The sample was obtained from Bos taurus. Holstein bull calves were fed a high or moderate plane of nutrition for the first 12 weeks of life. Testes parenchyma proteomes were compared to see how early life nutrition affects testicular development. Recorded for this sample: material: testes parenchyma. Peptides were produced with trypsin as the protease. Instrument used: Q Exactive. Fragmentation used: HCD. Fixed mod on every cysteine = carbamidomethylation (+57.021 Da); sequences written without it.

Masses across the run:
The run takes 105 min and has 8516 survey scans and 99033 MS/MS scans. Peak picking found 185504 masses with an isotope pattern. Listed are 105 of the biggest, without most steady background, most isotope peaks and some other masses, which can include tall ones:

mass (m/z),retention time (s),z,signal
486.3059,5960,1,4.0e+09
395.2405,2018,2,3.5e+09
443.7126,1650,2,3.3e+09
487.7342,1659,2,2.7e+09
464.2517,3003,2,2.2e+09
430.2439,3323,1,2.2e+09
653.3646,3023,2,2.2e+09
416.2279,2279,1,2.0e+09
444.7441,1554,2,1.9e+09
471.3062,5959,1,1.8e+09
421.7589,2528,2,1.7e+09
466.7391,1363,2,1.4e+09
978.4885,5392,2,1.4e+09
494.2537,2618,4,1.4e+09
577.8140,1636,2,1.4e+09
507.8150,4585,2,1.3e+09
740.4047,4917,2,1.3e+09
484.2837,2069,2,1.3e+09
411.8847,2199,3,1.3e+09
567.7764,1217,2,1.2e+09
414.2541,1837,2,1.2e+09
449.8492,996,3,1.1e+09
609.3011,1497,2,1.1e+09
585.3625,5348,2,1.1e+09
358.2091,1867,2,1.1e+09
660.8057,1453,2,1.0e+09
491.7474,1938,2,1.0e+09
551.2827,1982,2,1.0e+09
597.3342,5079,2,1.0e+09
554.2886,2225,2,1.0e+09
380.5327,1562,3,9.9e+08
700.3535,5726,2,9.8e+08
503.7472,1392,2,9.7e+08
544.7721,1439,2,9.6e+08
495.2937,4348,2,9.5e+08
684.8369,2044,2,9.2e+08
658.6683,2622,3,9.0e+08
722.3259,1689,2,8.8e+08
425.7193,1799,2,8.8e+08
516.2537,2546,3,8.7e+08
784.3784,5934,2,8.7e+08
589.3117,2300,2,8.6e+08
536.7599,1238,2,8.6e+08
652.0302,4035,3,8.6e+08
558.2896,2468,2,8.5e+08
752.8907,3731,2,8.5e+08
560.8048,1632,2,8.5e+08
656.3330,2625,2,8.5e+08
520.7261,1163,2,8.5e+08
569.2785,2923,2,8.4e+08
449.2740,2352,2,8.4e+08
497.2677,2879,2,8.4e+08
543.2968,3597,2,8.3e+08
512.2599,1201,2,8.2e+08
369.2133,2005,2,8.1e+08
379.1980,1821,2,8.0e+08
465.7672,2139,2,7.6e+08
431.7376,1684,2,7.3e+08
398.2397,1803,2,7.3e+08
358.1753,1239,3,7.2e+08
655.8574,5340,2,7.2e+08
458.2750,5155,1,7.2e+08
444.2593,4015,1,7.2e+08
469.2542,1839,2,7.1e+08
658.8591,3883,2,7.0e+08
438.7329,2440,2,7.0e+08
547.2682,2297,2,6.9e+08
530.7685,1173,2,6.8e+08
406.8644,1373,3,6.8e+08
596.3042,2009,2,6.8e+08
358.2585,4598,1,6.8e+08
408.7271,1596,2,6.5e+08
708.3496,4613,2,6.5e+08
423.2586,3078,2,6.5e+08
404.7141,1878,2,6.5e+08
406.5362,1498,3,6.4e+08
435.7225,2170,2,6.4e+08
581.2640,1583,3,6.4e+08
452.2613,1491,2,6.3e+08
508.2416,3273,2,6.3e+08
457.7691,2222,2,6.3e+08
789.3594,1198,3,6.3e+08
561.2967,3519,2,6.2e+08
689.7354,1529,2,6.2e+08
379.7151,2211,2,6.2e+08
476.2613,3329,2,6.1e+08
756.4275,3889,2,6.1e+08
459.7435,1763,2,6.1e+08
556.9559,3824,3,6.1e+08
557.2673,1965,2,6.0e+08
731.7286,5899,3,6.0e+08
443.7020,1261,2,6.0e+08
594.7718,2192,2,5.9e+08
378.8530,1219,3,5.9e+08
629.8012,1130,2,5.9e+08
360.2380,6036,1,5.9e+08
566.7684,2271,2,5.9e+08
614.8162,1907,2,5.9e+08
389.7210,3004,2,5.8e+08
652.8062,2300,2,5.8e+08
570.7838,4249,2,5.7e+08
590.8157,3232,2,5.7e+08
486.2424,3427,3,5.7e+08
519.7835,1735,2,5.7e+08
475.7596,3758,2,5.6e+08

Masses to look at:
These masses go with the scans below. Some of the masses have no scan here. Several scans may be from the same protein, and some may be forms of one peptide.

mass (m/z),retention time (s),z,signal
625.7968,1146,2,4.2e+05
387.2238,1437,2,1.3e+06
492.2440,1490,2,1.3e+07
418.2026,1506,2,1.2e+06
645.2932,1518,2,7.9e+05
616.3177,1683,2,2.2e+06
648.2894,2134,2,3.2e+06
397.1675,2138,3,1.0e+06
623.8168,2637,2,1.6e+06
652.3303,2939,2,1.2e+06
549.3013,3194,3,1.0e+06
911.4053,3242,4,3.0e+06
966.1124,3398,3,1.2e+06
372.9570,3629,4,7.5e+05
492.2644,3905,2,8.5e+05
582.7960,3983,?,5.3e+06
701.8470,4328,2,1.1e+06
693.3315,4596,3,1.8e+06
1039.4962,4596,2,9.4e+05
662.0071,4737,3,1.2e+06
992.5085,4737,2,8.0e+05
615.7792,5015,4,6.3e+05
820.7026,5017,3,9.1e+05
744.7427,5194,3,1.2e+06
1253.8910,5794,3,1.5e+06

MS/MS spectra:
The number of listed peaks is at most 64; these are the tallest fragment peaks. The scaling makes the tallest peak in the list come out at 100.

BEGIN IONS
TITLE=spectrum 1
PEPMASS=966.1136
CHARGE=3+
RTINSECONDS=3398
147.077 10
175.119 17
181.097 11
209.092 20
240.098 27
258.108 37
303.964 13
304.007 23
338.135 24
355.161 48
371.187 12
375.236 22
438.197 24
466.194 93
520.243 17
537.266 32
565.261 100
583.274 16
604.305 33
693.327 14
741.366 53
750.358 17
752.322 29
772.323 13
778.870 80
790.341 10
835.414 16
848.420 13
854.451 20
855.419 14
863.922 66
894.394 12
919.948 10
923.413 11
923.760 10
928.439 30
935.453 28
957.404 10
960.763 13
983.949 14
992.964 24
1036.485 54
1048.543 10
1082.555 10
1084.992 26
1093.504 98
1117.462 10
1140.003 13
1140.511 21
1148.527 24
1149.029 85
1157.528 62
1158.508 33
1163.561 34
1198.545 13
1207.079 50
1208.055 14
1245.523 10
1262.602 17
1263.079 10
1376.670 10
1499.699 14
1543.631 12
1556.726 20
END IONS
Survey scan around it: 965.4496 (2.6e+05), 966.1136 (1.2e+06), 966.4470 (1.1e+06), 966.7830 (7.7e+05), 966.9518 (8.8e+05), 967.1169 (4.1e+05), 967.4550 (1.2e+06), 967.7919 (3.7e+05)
Shortlist:
* EPEQVQNSEEGLGGGSSEDLLHNDTVR [0.99]
Annotation: 175.12 (y1) | 375.24 (y3) | 604.31 (y5) | 741.37 (y6) | 371.19 (y6^2+) | 854.45 (y7) | 1082.56 (y9) | 1499.70 (y14) | 750.36 (y14^2+) | 1556.73 (y15) | 778.87 (y15^2+) | 835.41 (y16^2+) | 863.92 (y17^2+) | 928.44 (y18^2+) | 992.96 (y19^2+) | 1036.49 (y20^2+) | 1093.50 (y21^2+) | 1157.53 (y22^2+) | 1207.08 (y23^2+) | 583.27 (b5) | 855.42 (y17-NH3^2+) | 983.95 (y19-H2O^2+) | 1084.99 (y21-NH3^2+) | 1148.53 (y22-H2O^2+) | 1149.03 (y22-NH3^2+) | 1198.55 (y23-NH3^2+) | 209.09 (b2-H2O) | 338.14 (b3-H2O) | 466.19 (b4-H2O) | 565.26 (b5-H2O) | 894.39 (b8-H2O) | 240.10 (internal-EQ-H2O) | 258.11 (internal-EQ) | 355.16 (internal-PEQ)

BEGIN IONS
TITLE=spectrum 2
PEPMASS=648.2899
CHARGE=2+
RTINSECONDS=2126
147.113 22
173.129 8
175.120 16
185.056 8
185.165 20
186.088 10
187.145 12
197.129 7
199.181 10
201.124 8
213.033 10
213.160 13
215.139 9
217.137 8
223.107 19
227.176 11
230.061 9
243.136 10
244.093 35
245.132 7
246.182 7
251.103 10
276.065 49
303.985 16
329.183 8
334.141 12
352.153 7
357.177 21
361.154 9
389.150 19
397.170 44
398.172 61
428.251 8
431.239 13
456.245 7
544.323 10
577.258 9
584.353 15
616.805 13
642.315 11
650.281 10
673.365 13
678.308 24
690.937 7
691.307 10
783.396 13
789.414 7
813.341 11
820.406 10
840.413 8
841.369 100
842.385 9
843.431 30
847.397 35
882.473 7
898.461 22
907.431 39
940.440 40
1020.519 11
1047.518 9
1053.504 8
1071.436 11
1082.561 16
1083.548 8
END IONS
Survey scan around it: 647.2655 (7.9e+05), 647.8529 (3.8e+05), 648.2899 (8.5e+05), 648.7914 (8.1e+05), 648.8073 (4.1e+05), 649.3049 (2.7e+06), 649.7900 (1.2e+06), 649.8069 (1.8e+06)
Shortlist:
* CDISM(ox)EIQQR [0.99]
Annotation: 175.12 (y1) | 431.24 (y3) | 544.32 (y4) | 673.37 (y5) | 820.41 (y6) | 907.43 (y7) | 1020.52 (y8) | 276.07 (b2) | 389.15 (b3) | 843.43 (y7-CH4SO) | 361.15 (a3)

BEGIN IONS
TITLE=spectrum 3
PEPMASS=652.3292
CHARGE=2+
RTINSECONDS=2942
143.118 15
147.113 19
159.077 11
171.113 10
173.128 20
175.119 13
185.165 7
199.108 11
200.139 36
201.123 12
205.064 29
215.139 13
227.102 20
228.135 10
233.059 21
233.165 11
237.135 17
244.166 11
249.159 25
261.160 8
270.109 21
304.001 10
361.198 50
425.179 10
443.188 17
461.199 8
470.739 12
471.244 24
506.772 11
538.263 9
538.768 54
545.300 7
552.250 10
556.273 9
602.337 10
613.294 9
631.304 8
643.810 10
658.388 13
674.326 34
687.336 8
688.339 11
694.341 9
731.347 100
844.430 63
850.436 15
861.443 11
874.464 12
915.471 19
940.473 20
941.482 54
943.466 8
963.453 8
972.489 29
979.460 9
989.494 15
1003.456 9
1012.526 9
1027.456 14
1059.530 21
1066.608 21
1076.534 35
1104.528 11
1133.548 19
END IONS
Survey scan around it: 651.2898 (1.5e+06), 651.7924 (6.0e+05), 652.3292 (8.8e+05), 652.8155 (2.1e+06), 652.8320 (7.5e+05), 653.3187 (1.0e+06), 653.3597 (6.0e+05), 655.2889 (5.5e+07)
Shortlist:
* GLGSDSELQIER [0.99]
Annotation: 175.12 (y1) | 545.30 (y4) | 658.39 (y5) | 874.46 (y7) | 989.49 (y8) | 1076.53 (y9) | 538.77 (y9^2+) | 1133.55 (y10) | 171.11 (b2) | 228.14 (b3) | 143.12 (a2) | 200.14 (a3) | 643.81 (parent-NH3^2+)

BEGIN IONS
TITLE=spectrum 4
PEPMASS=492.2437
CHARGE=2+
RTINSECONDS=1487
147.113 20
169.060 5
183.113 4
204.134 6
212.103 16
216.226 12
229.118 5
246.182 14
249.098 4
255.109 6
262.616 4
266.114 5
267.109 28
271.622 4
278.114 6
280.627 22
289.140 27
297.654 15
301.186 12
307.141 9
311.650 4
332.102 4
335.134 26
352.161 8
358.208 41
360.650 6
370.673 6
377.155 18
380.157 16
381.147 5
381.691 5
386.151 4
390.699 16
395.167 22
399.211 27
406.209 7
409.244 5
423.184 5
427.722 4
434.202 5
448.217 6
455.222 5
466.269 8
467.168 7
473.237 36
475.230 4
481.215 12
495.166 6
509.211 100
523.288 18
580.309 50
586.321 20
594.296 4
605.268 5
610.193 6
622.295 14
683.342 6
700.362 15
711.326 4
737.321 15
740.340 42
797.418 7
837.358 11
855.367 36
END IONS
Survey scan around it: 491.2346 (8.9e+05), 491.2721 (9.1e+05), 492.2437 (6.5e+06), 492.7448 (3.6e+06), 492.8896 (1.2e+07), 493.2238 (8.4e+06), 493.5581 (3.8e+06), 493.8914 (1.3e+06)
Shortlist:
* EGPNLDGPGK [0.99]
Annotation: 147.11 (y1) | 204.13 (y2) | 301.19 (y3) | 358.21 (y4) | 473.24 (y5) | 586.32 (y6) | 700.36 (y7) | 797.42 (y8) | 399.21 (y8^2+) | 427.72 (y9^2+) | 455.22 (y5-H2O) | 683.34 (y7-NH3) | 390.70 (y8-NH3^2+) | 169.06 (b2-H2O) | 266.11 (b3-H2O) | 380.16 (b4-H2O) | 212.10 (internal-GPG)
Another precursor seems to contribute: HEQNIDCGGGYVK (3+), giving 246.18 (y2) | 267.11 (b2) | 395.17 (b3) | 409.24 (y3) | 466.27 (y4) | 509.21 (b4) | 523.29 (y5) | 580.31 (y6) | 622.30 (b5) | 737.32 (b6) | 740.34 (y7) | 855.37 (y8)

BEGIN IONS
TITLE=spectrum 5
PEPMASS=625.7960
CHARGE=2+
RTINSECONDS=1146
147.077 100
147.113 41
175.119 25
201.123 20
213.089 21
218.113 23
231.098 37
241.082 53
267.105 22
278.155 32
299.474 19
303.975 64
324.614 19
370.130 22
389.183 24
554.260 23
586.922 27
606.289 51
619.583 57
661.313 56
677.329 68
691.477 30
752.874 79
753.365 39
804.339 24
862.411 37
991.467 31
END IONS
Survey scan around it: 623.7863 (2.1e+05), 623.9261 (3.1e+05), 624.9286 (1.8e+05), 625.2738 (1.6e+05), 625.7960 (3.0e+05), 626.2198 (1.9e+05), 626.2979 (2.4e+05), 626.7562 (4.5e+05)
Shortlist: not identified

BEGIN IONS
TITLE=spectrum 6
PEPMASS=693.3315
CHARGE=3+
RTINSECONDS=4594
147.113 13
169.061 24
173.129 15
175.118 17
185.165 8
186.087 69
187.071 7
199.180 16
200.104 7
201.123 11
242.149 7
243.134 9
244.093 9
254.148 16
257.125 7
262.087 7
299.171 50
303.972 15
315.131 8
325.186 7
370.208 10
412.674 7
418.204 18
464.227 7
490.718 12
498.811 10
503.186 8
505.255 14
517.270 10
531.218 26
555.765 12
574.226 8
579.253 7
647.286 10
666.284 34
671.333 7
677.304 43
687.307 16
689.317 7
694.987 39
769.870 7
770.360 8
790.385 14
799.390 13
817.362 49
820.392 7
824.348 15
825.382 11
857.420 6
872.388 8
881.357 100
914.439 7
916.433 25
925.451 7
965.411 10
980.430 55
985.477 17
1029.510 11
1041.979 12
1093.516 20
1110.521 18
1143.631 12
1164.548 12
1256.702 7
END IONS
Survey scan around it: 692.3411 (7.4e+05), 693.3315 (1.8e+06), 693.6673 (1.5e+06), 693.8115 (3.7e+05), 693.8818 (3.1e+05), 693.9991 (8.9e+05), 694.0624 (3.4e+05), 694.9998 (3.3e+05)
Shortlist:
* GQLIAGMDQALVGM(ox)CVNER [0.99]
Annotation: 175.12 (y1) | 418.20 (y3) | 517.27 (y4) | 677.30 (y5) | 824.35 (y6) | 412.67 (y6^2+) | 881.36 (y7) | 980.43 (y8) | 490.72 (y8^2+) | 1093.52 (y9) | 1164.55 (y10) | 186.09 (b2) | 299.17 (b3) | 914.44 (b9) | 985.48 (b10) | 817.36 (y7-CH4SO) | 916.43 (y8-CH4SO) | 1029.51 (y9-CH4SO) | 169.06 (b2-NH3) | 200.10 (internal-QA) | 242.15 (internal-QL) | 244.09 (internal-DQ) | 315.13 (internal-DQA)

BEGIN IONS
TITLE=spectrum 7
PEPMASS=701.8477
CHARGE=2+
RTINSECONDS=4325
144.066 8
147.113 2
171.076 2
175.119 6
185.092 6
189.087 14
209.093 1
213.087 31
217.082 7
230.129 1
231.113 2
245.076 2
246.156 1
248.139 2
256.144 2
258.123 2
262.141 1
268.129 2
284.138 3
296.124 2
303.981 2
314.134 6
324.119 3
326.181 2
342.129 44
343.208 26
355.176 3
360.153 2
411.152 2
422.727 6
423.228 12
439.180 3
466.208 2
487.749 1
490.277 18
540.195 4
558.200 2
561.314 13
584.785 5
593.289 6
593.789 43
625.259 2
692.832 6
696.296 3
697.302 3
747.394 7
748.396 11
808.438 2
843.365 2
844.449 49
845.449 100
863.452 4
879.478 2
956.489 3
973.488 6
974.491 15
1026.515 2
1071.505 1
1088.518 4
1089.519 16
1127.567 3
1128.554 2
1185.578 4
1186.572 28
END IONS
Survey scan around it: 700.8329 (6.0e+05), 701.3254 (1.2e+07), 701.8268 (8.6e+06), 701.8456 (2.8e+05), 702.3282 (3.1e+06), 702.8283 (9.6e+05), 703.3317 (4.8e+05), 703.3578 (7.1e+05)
Shortlist:
* QFTYYPLVEDK [0.95]
Annotation: 147.11 (y1) | 262.14 (y2) | 863.45 (y7) | 1026.52 (y8) | 1127.57 (y9) | 423.23 (y7-H2O^2+) | 258.12 (b2-H2O) | 360.15 (b3-NH3) | 248.14 (a2)
Another precursor seems to contribute: DTPDEPWAFPAR (2+), giving 175.12 (y1) | 217.08 (b2) | 246.16 (y2) | 314.13 (b3) | 343.21 (y3) | 490.28 (y4) | 561.31 (y5) | 747.39 (y6) | 844.45 (y7) | 973.49 (y8) | 1088.52 (y9)

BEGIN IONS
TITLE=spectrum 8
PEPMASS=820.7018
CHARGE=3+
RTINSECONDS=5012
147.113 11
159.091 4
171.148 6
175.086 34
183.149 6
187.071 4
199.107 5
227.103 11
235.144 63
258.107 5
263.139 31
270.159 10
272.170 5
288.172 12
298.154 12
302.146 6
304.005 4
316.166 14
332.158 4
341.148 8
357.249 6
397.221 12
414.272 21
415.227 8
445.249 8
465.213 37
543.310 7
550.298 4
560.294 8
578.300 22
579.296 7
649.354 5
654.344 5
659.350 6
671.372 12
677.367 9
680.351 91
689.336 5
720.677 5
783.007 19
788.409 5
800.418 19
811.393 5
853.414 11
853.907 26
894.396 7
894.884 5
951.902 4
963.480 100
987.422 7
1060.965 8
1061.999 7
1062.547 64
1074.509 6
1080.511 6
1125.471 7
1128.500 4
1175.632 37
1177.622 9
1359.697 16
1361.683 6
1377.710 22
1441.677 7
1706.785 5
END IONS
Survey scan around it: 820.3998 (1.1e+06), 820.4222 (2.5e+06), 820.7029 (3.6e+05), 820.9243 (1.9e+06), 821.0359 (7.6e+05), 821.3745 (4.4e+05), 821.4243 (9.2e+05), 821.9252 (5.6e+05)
Shortlist:
* LPEFADWAHQHGDTSDIMFDK [0.90]
Annotation: 147.11 (y1) | 1128.50 (y10) | 894.40 (y15^2+) | 951.90 (y16^2+) | 987.42 (y17^2+) | 1060.97 (y18^2+) | 1125.47 (y19^2+) | 783.01 (y20^3+) | 183.15 (a2) | 159.09 (imm(W))

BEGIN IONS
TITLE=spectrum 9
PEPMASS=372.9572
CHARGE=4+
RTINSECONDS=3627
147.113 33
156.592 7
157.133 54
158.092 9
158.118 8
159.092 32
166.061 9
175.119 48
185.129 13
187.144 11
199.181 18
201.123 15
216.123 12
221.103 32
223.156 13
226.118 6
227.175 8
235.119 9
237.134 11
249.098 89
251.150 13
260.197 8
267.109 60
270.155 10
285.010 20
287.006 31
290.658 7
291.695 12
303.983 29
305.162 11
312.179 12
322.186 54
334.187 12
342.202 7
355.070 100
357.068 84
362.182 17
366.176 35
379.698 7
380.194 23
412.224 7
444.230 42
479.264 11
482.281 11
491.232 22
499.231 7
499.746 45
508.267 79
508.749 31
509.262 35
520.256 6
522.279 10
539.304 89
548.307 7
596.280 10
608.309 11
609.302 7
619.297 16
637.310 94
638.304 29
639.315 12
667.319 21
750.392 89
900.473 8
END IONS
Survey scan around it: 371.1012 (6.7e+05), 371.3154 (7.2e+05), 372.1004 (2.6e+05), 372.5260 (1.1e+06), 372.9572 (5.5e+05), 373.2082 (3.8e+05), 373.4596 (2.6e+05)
Shortlist:
* ALAPHVDFVGGLHR [0.90]
Annotation: 175.12 (y1) | 312.18 (y2) | 156.59 (y2^2+) | 482.28 (y4) | 539.30 (y5) | 270.16 (y5^2+) | 900.47 (y8) | 185.13 (b2) | 158.09 (y1-NH3) | 522.28 (y5-NH3) | 157.13 (a2)
Another precursor seems to contribute: VEHIEWFR (3+), giving 322.19 (y2) | 366.18 (b3) | 479.26 (b4) | 508.27 (y3) | 637.31 (y4) | 750.39 (y5)

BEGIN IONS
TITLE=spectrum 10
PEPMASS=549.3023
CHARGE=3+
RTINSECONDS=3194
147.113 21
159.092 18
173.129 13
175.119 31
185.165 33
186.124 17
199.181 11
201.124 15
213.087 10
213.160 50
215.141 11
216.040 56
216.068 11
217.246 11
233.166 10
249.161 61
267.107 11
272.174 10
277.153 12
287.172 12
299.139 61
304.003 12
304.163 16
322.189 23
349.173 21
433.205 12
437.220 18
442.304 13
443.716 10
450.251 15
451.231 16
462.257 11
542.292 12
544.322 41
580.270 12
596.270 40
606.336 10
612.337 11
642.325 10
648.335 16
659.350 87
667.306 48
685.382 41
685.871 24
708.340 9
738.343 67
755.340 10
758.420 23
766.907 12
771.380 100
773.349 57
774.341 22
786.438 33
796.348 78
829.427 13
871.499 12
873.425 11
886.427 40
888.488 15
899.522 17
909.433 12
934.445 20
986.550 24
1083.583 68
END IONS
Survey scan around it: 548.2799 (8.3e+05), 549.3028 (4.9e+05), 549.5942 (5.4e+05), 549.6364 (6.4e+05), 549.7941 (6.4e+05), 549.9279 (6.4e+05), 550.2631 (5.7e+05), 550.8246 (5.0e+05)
Shortlist:
* LYTGKPDLVN(deam)GLQAR [0.99]
Annotation: 175.12 (y1) | 544.32 (y5) | 659.35 (y6) | 758.42 (y7) | 871.50 (y8) | 1083.58 (y10) | 542.29 (y10^2+) | 606.34 (y11^2+) | 685.38 (y13^2+) | 766.91 (y14^2+) | 277.15 (b2) | 888.49 (b8) | 642.33 (y6-NH3) | 249.16 (a2) | 287.17 (internal-TGK)

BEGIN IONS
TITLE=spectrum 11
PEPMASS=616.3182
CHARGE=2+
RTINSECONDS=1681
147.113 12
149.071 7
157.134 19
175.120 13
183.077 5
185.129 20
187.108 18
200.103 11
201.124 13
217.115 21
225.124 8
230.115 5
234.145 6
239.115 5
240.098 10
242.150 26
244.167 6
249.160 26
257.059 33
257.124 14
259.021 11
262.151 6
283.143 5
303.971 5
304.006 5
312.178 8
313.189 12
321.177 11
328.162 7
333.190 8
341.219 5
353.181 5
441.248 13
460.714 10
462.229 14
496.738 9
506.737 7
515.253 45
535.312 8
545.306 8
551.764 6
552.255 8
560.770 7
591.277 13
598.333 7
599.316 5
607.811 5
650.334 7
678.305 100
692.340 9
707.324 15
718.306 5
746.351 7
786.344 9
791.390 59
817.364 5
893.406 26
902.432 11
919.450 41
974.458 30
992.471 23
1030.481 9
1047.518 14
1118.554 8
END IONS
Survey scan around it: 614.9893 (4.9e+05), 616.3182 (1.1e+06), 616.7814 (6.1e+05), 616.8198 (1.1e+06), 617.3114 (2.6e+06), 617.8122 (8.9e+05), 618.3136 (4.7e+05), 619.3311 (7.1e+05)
Shortlist:
* LAQQISEEASR [0.99]
Annotation: 175.12 (y1) | 262.15 (y2) | 333.19 (y3) | 462.23 (y4) | 591.28 (y5) | 678.31 (y6) | 791.39 (y7) | 919.45 (y8) | 1047.52 (y9) | 1118.55 (y10) | 185.13 (b2) | 313.19 (b3) | 441.25 (b4) | 902.43 (y8-NH3) | 1030.48 (y9-NH3) | 515.25 (y9-H2O^2+) | 157.13 (a2) | 607.81 (parent-NH3^2+) | 200.10 (internal-AQ) | 201.12 (internal-IS) | 242.15 (internal-QI) | 257.12 (internal-QQ) | 328.16 (internal-AQQ)

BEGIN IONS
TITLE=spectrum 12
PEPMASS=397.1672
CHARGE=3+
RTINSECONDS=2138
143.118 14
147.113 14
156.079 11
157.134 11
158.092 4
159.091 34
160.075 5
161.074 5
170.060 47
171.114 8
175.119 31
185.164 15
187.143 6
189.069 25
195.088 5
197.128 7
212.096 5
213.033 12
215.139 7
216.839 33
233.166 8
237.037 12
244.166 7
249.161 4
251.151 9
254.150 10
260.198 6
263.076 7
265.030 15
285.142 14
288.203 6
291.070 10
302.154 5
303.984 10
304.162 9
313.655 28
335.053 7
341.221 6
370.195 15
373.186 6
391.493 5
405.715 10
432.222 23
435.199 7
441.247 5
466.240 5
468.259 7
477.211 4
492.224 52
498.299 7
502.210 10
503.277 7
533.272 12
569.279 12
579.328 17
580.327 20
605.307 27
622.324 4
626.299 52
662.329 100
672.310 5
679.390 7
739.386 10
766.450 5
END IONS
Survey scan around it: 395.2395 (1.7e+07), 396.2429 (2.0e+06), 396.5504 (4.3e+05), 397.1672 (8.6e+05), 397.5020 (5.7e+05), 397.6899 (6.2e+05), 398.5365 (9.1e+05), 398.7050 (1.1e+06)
Shortlist: unidentified
A peptide near this m/z would explain some peaks: MGLGMER (2+), giving 175.12 (y1) | 189.07 (b2) | 302.15 (b3) | 304.16 (y2) | 435.20 (y3) | 492.22 (y4) | 605.31 (y5) | 662.33 (y6)

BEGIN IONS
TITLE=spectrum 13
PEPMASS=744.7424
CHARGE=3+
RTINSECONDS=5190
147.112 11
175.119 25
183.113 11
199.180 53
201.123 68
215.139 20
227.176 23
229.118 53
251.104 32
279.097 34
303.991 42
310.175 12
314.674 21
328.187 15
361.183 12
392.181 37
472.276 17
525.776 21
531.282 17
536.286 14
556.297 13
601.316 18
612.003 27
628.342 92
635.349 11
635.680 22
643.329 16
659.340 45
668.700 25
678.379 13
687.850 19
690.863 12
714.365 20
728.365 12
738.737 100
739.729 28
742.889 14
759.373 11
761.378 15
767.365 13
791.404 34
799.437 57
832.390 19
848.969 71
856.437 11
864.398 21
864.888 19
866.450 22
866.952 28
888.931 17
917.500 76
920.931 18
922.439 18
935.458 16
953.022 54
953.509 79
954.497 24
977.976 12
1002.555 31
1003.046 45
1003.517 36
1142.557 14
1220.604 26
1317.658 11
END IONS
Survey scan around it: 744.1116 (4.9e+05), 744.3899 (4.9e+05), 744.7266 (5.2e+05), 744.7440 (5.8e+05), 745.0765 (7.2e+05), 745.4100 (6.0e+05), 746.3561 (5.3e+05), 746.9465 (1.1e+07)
Shortlist:
* EVVAHVLEQERELLQGVGAR [0.90]
Annotation: 175.12 (y1) | 678.38 (y12^2+) | 742.89 (y13^2+) | 799.44 (y14^2+) | 848.97 (y15^2+) | 917.50 (y16^2+) | 953.02 (y17^2+) | 635.68 (y17^3+) | 1002.56 (y18^2+) | 668.70 (y18^3+) | 229.12 (b2) | 328.19 (b3) | 536.29 (b5) | 635.35 (b6) | 310.18 (b3-H2O) | 201.12 (a2) | 738.74 (parent-H2O^3+)

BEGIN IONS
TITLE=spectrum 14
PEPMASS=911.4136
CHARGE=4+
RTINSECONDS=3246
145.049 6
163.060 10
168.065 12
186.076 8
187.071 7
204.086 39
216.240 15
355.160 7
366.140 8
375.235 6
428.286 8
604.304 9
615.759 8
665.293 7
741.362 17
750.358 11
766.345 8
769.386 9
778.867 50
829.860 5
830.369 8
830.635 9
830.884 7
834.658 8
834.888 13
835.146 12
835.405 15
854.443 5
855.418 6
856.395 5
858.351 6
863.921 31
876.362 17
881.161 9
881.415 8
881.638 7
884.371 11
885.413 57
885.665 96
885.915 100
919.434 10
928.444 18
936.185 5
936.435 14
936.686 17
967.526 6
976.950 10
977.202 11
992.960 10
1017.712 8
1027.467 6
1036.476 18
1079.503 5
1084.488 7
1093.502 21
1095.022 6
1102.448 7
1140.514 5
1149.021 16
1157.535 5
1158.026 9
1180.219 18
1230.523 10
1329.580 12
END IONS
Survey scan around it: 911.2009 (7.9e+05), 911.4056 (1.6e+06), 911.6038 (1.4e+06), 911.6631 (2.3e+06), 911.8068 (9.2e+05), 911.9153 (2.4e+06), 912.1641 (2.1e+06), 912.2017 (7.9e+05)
Compared with scan 1, the neutral mass is about 746.31 Da heavier. Shared peaks include scan 1's y15^2+, y16^2+, y17^2+, y18^2+, y19^2+, y20^2+, y21^2+ and y22^2+. Moved by the same mass: that scan's b5 to 1329.58 (b12 here).
Shortlist:
* GESTEDKEPEQVQNSEEGLGGGSSEDLLHNDTVR [0.99]
Annotation: 375.24 (y3) | 604.30 (y5) | 741.36 (y6) | 854.44 (y7) | 967.53 (y8) | 750.36 (y14^2+) | 778.87 (y15^2+) | 835.41 (y16^2+) | 863.92 (y17^2+) | 928.44 (y18^2+) | 992.96 (y19^2+) | 1036.48 (y20^2+) | 1093.50 (y21^2+) | 1157.54 (y22^2+) | 187.07 (b2) | 876.36 (b8) | 1102.45 (b10) | 1230.52 (b11) | 615.76 (b11^2+) | 1329.58 (b12) | 665.29 (b12^2+) | 829.86 (b15^2+) | 855.42 (y17-NH3^2+) | 919.43 (y18-H2O^2+) | 1027.47 (y20-H2O^2+) | 1084.49 (y21-H2O^2+) | 1149.02 (y22-NH3^2+) | 858.35 (b8-H2O) | 355.16 (internal-PEQ) | 1158.03 (y22^2+ M+1)

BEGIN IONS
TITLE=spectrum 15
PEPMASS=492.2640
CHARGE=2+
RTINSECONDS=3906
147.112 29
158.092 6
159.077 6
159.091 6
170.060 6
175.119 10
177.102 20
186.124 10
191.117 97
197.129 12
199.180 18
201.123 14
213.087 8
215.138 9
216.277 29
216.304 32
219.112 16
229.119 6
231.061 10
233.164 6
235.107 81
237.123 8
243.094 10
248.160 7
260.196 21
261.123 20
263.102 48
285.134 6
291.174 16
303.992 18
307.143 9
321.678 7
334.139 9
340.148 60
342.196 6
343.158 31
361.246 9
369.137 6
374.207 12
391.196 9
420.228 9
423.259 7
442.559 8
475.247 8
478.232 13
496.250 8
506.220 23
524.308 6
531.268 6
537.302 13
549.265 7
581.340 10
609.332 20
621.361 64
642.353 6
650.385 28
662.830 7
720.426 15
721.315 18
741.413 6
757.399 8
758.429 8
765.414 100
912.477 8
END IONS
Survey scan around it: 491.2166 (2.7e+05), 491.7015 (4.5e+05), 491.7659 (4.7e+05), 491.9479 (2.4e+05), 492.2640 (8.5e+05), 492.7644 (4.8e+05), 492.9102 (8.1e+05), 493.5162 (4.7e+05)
Shortlist:
* AFDINYIK [0.99]
Annotation: 147.11 (y1) | 260.20 (y2) | 423.26 (y3) | 537.30 (y4) | 650.39 (y5) | 765.41 (y6) | 912.48 (y7) | 219.11 (b2) | 334.14 (b3) | 374.21 (y6-H2O^2+) | 191.12 (a2) | 343.16 (internal-DIN) | 391.20 (internal-INY) | 506.22 (internal-DINY)

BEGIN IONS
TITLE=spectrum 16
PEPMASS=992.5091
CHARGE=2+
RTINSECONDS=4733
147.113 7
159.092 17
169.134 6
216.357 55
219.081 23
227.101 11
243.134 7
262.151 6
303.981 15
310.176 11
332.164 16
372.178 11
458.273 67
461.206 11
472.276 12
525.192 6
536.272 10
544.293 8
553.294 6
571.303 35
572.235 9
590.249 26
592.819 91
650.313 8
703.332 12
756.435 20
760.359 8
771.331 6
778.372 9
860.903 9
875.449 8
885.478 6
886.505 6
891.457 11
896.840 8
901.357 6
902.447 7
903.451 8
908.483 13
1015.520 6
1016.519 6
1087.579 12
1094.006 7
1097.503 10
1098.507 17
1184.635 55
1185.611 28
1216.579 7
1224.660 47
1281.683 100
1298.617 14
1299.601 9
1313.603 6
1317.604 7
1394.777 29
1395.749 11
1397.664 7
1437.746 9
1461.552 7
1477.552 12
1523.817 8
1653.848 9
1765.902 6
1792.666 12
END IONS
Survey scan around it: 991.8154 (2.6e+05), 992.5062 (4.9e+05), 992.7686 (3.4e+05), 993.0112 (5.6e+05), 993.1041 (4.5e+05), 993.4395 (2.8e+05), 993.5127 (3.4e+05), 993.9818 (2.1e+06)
Shortlist:
* AM(ox)IEEIGPELEGQIPVSR [0.99]
Annotation: 262.15 (y2) | 458.27 (y4) | 756.44 (y7) | 885.48 (y8) | 1224.66 (y11) | 1281.68 (y12) | 1394.78 (y13) | 1523.82 (y14) | 219.08 (b2) | 332.16 (b3) | 461.21 (b4) | 590.25 (b5) | 703.33 (b6) | 760.36 (b7) | 572.24 (b5-H2O) | 372.18 (internal-IEE)
Another precursor seems to contribute: KPEDWDEEM(ox)DGEWEPPVIQNPEYK (3+), giving 147.11 (y1) | 310.18 (y2) | 536.27 (y4) | 650.31 (y5) | 771.33 (b6) | 778.37 (y6) | 891.46 (y7) | 1087.58 (y9) | 1184.64 (y10) | 1477.55 (b12) | 1792.67 (b14)

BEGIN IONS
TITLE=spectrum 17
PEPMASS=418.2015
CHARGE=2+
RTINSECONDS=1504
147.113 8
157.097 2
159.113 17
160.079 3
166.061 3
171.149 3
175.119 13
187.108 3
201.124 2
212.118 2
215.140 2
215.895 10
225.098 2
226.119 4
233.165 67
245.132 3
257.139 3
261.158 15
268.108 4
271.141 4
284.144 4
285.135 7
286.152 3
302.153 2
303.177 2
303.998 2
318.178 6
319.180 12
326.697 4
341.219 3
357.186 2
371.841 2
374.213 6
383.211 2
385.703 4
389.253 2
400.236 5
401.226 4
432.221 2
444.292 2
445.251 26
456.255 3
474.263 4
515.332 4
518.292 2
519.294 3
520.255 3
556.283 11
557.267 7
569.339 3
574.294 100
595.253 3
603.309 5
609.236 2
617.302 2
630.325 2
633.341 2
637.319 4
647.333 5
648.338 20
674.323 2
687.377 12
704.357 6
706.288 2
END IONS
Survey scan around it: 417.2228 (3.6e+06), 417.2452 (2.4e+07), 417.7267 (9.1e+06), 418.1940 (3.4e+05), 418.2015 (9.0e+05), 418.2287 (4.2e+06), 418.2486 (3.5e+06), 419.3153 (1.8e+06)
Shortlist:
* MTEDALR [0.90]
Annotation: 175.12 (y1) | 474.26 (y4) | 603.31 (y5) | 704.36 (y6) | 456.26 (y4-H2O)
Another precursor seems to contribute: FIEAAQR (2+), giving 261.16 (b2) | 303.18 (y2) | 374.21 (y3) | 445.25 (y4) | 574.29 (y5) | 687.38 (y6)

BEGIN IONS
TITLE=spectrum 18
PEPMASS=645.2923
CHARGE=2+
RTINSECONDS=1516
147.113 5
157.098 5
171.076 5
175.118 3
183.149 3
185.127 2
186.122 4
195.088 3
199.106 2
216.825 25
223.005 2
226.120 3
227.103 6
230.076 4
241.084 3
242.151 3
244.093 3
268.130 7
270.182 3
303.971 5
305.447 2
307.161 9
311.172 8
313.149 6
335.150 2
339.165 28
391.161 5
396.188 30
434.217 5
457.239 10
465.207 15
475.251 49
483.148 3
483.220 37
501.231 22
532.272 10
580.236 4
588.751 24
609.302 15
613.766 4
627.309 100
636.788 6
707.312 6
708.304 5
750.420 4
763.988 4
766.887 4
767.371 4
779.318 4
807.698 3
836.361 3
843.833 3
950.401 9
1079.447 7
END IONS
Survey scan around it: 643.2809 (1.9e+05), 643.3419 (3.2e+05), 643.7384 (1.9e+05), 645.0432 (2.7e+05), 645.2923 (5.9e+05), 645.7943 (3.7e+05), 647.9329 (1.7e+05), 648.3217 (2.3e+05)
Shortlist:
* IPENESADVCR [0.90]
Annotation: 175.12 (y1) | 335.15 (y2) | 434.22 (y3) | 707.31 (y6) | 836.36 (y7) | 950.40 (y8) | 1079.45 (y9) | 588.75 (y10^2+) | 580.24 (y10-NH3^2+) | 183.15 (a2) | 636.79 (parent-NH3^2+)

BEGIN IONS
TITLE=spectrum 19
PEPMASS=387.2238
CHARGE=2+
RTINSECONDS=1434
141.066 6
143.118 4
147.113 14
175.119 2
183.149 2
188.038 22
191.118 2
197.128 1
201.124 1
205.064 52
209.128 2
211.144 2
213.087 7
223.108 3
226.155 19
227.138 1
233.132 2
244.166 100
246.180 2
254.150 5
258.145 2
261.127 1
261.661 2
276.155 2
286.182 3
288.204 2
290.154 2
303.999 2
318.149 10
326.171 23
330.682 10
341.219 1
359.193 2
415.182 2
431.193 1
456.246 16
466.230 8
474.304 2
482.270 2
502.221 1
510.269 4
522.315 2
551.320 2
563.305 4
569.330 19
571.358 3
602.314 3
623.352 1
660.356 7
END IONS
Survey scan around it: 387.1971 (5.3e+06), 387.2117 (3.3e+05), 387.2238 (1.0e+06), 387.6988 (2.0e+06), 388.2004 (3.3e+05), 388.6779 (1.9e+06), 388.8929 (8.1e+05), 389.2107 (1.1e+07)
Shortlist:
* LPSTEVK [0.85]
* something unlisted [0.15]
Annotation: 147.11 (y1) | 246.18 (y2) | 563.31 (y5) | 660.36 (y6) | 330.68 (y6^2+) | 211.14 (b2) | 183.15 (a2)

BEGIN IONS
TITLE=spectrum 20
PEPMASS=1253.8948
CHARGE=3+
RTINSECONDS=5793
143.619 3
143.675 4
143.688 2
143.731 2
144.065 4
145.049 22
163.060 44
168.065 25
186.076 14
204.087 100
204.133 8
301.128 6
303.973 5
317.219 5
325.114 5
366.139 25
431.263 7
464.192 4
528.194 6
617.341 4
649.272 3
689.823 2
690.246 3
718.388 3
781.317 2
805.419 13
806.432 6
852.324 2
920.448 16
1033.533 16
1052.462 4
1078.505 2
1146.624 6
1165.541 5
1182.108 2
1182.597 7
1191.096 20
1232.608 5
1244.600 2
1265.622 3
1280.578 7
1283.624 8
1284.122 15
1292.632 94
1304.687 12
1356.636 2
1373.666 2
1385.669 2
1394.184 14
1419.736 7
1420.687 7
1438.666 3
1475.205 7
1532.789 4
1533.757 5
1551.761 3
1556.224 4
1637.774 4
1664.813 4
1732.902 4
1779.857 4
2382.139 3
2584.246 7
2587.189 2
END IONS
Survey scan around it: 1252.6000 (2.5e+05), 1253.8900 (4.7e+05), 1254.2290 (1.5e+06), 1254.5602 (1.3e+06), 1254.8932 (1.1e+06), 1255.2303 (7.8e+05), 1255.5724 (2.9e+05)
Shortlist:
* YHYN(HexNAc2Hex6)ASLLDGTLLDSTWNLGK [0.90]
Annotation: 204.13 (y2) | 317.22 (y3) | 431.26 (y4) | 617.34 (y5) | 718.39 (y6) | 805.42 (y7) | 920.45 (y8) | 1033.53 (y9) | 1146.62 (y10) | 1304.69 (y12) | 1532.79 (y14) | 1732.90 (y16) | 301.13 (b2) | 464.19 (b3) | 649.27 (b5) | 144.07 (HexNAc fragment) | 168.07 (HexNAc-2H2O) | 186.08 (HexNAc-H2O) | 204.09 (HexNAc) | 366.14 (HexHexNAc) | 528.19 (Hex2HexNAc) | 1191.10 (Y0^2+) | 1292.63 (Y1^2+) | 1394.18 (Y2^2+) | 1475.21 (Y3^2+) | 1556.22 (Y4^2+) | 2584.25 (Y1)

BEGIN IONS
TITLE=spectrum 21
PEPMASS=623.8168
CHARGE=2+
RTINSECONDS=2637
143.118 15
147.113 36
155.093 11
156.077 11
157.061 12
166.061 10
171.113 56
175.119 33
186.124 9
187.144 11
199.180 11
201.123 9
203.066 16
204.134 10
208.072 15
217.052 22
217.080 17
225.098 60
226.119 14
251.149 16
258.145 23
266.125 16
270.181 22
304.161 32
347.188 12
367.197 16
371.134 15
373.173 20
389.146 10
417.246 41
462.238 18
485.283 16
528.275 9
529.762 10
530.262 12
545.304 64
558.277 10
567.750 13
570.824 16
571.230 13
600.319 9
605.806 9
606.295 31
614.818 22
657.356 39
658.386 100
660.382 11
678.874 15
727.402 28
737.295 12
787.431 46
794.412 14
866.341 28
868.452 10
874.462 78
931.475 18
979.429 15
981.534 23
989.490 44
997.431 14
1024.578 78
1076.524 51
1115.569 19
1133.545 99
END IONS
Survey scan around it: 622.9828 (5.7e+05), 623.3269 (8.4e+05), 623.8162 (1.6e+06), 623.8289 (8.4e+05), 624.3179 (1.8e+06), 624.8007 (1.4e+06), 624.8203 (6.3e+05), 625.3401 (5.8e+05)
Relative to scan 3, this peptide measures about 57.02 Da lighter. The peaks in common include that scan's y1, y4, y5, y7, y8, y9 and y10. Shifted by that mass: that scan's b3 to 171.11 (b2 here).
Shortlist:
* LGSDSELQIER [0.99]
Annotation: 175.12 (y1) | 304.16 (y2) | 417.25 (y3) | 545.30 (y4) | 658.39 (y5) | 787.43 (y6) | 874.46 (y7) | 989.49 (y8) | 1076.52 (y9) | 1133.55 (y10) | 171.11 (b2) | 258.15 (b3) | 373.17 (b4) | 528.28 (y4-NH3) | 529.76 (y9-H2O^2+) | 571.23 (b6-H2O) | 143.12 (a2) | 614.82 (parent-H2O^2+) | 203.07 (internal-SD) | 217.08 (internal-SE) | 530.26 (y9-H2O^2+ M+1)

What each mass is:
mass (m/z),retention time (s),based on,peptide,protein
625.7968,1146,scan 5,not assigned,-
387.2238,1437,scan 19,LPSTEVK,NFKB2
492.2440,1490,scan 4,EGPNLDGPGK,HDGFL2
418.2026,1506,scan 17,MTEDALR,GATAD2B
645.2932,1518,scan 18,IPENESADVCR,PLXNC1
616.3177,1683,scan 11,LAQQISEEASR,a variant or close relative of USP9X
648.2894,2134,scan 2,CDISM(ox)EIQQR,PML
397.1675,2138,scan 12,not assigned,-
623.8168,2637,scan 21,LGSDSELQIER,FKBP9
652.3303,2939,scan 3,GLGSDSELQIER,FKBP9
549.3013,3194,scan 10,LYTGKPDLVN(deam)GLQAR,ERG28
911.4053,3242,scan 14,GESTEDKEPEQVQNSEEGLGGGSSEDLLHNDTVR,HDGFL2
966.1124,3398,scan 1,EPEQVQNSEEGLGGGSSEDLLHNDTVR,HDGFL2
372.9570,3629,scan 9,ALAPHVDFVGGLHR,TPP1
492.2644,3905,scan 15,AFDINYIK,GALC
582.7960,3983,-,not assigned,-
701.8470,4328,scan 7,QFTYYPLVEDK,NFKB2
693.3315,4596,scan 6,GQLIAGMDQALVGM(ox)CVNER,FKBP9
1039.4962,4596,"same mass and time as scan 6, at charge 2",GQLIAGMDQALVGM(ox)CVNER,FKBP9
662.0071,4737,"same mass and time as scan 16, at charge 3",AM(ox)IEEIGPELEGQIPVSR,BoLA-DMA
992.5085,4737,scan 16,AM(ox)IEEIGPELEGQIPVSR,BoLA-DMA
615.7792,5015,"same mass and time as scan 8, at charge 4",LPEFADWAHQHGDTSDIMFDK,BoLA-DMA
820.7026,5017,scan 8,LPEFADWAHQHGDTSDIMFDK,BoLA-DMA
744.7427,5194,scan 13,EVVAHVLEQERELLQGVGAR,PML
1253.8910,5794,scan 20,YHYN(HexNAc2Hex6)ASLLDGTLLDSTWNLGK,FKBP9

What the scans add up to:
- Scans 1, 4 and 14: 3 peptides of Hepatoma-derived growth factor-related protein 2 (HDGFL2, F1MT65). These scans cover residues 610-653 of its 673 residues.
- Scans 2 and 13: 2 peptides of Protein PML (PML, A0A3Q1M8R6). These scans cover residues 227-236 and 285-304 of its 871 residues.
- Scans 3, 6, 20 and 21: 4 peptides of Peptidyl-prolyl cis-trans isomerase FKBP9 (FKBP9, Q2KJC8). These scans cover residues 33-44, 92-110 and 398-418 of its 574 residues.
- Scans 7 and 19: 2 peptides of Nuclear factor NF-kappa-B p100 subunit (NFKB2, A7MBB7). These scans cover residues 322-332 and 857-863 of its 900 residues.
- Scans 8 and 16: 2 peptides of MHC class II DM alpha-chain (BoLA-DMA, Q30261). These scans cover residues 82-102 and 107-124 of its 260 residues.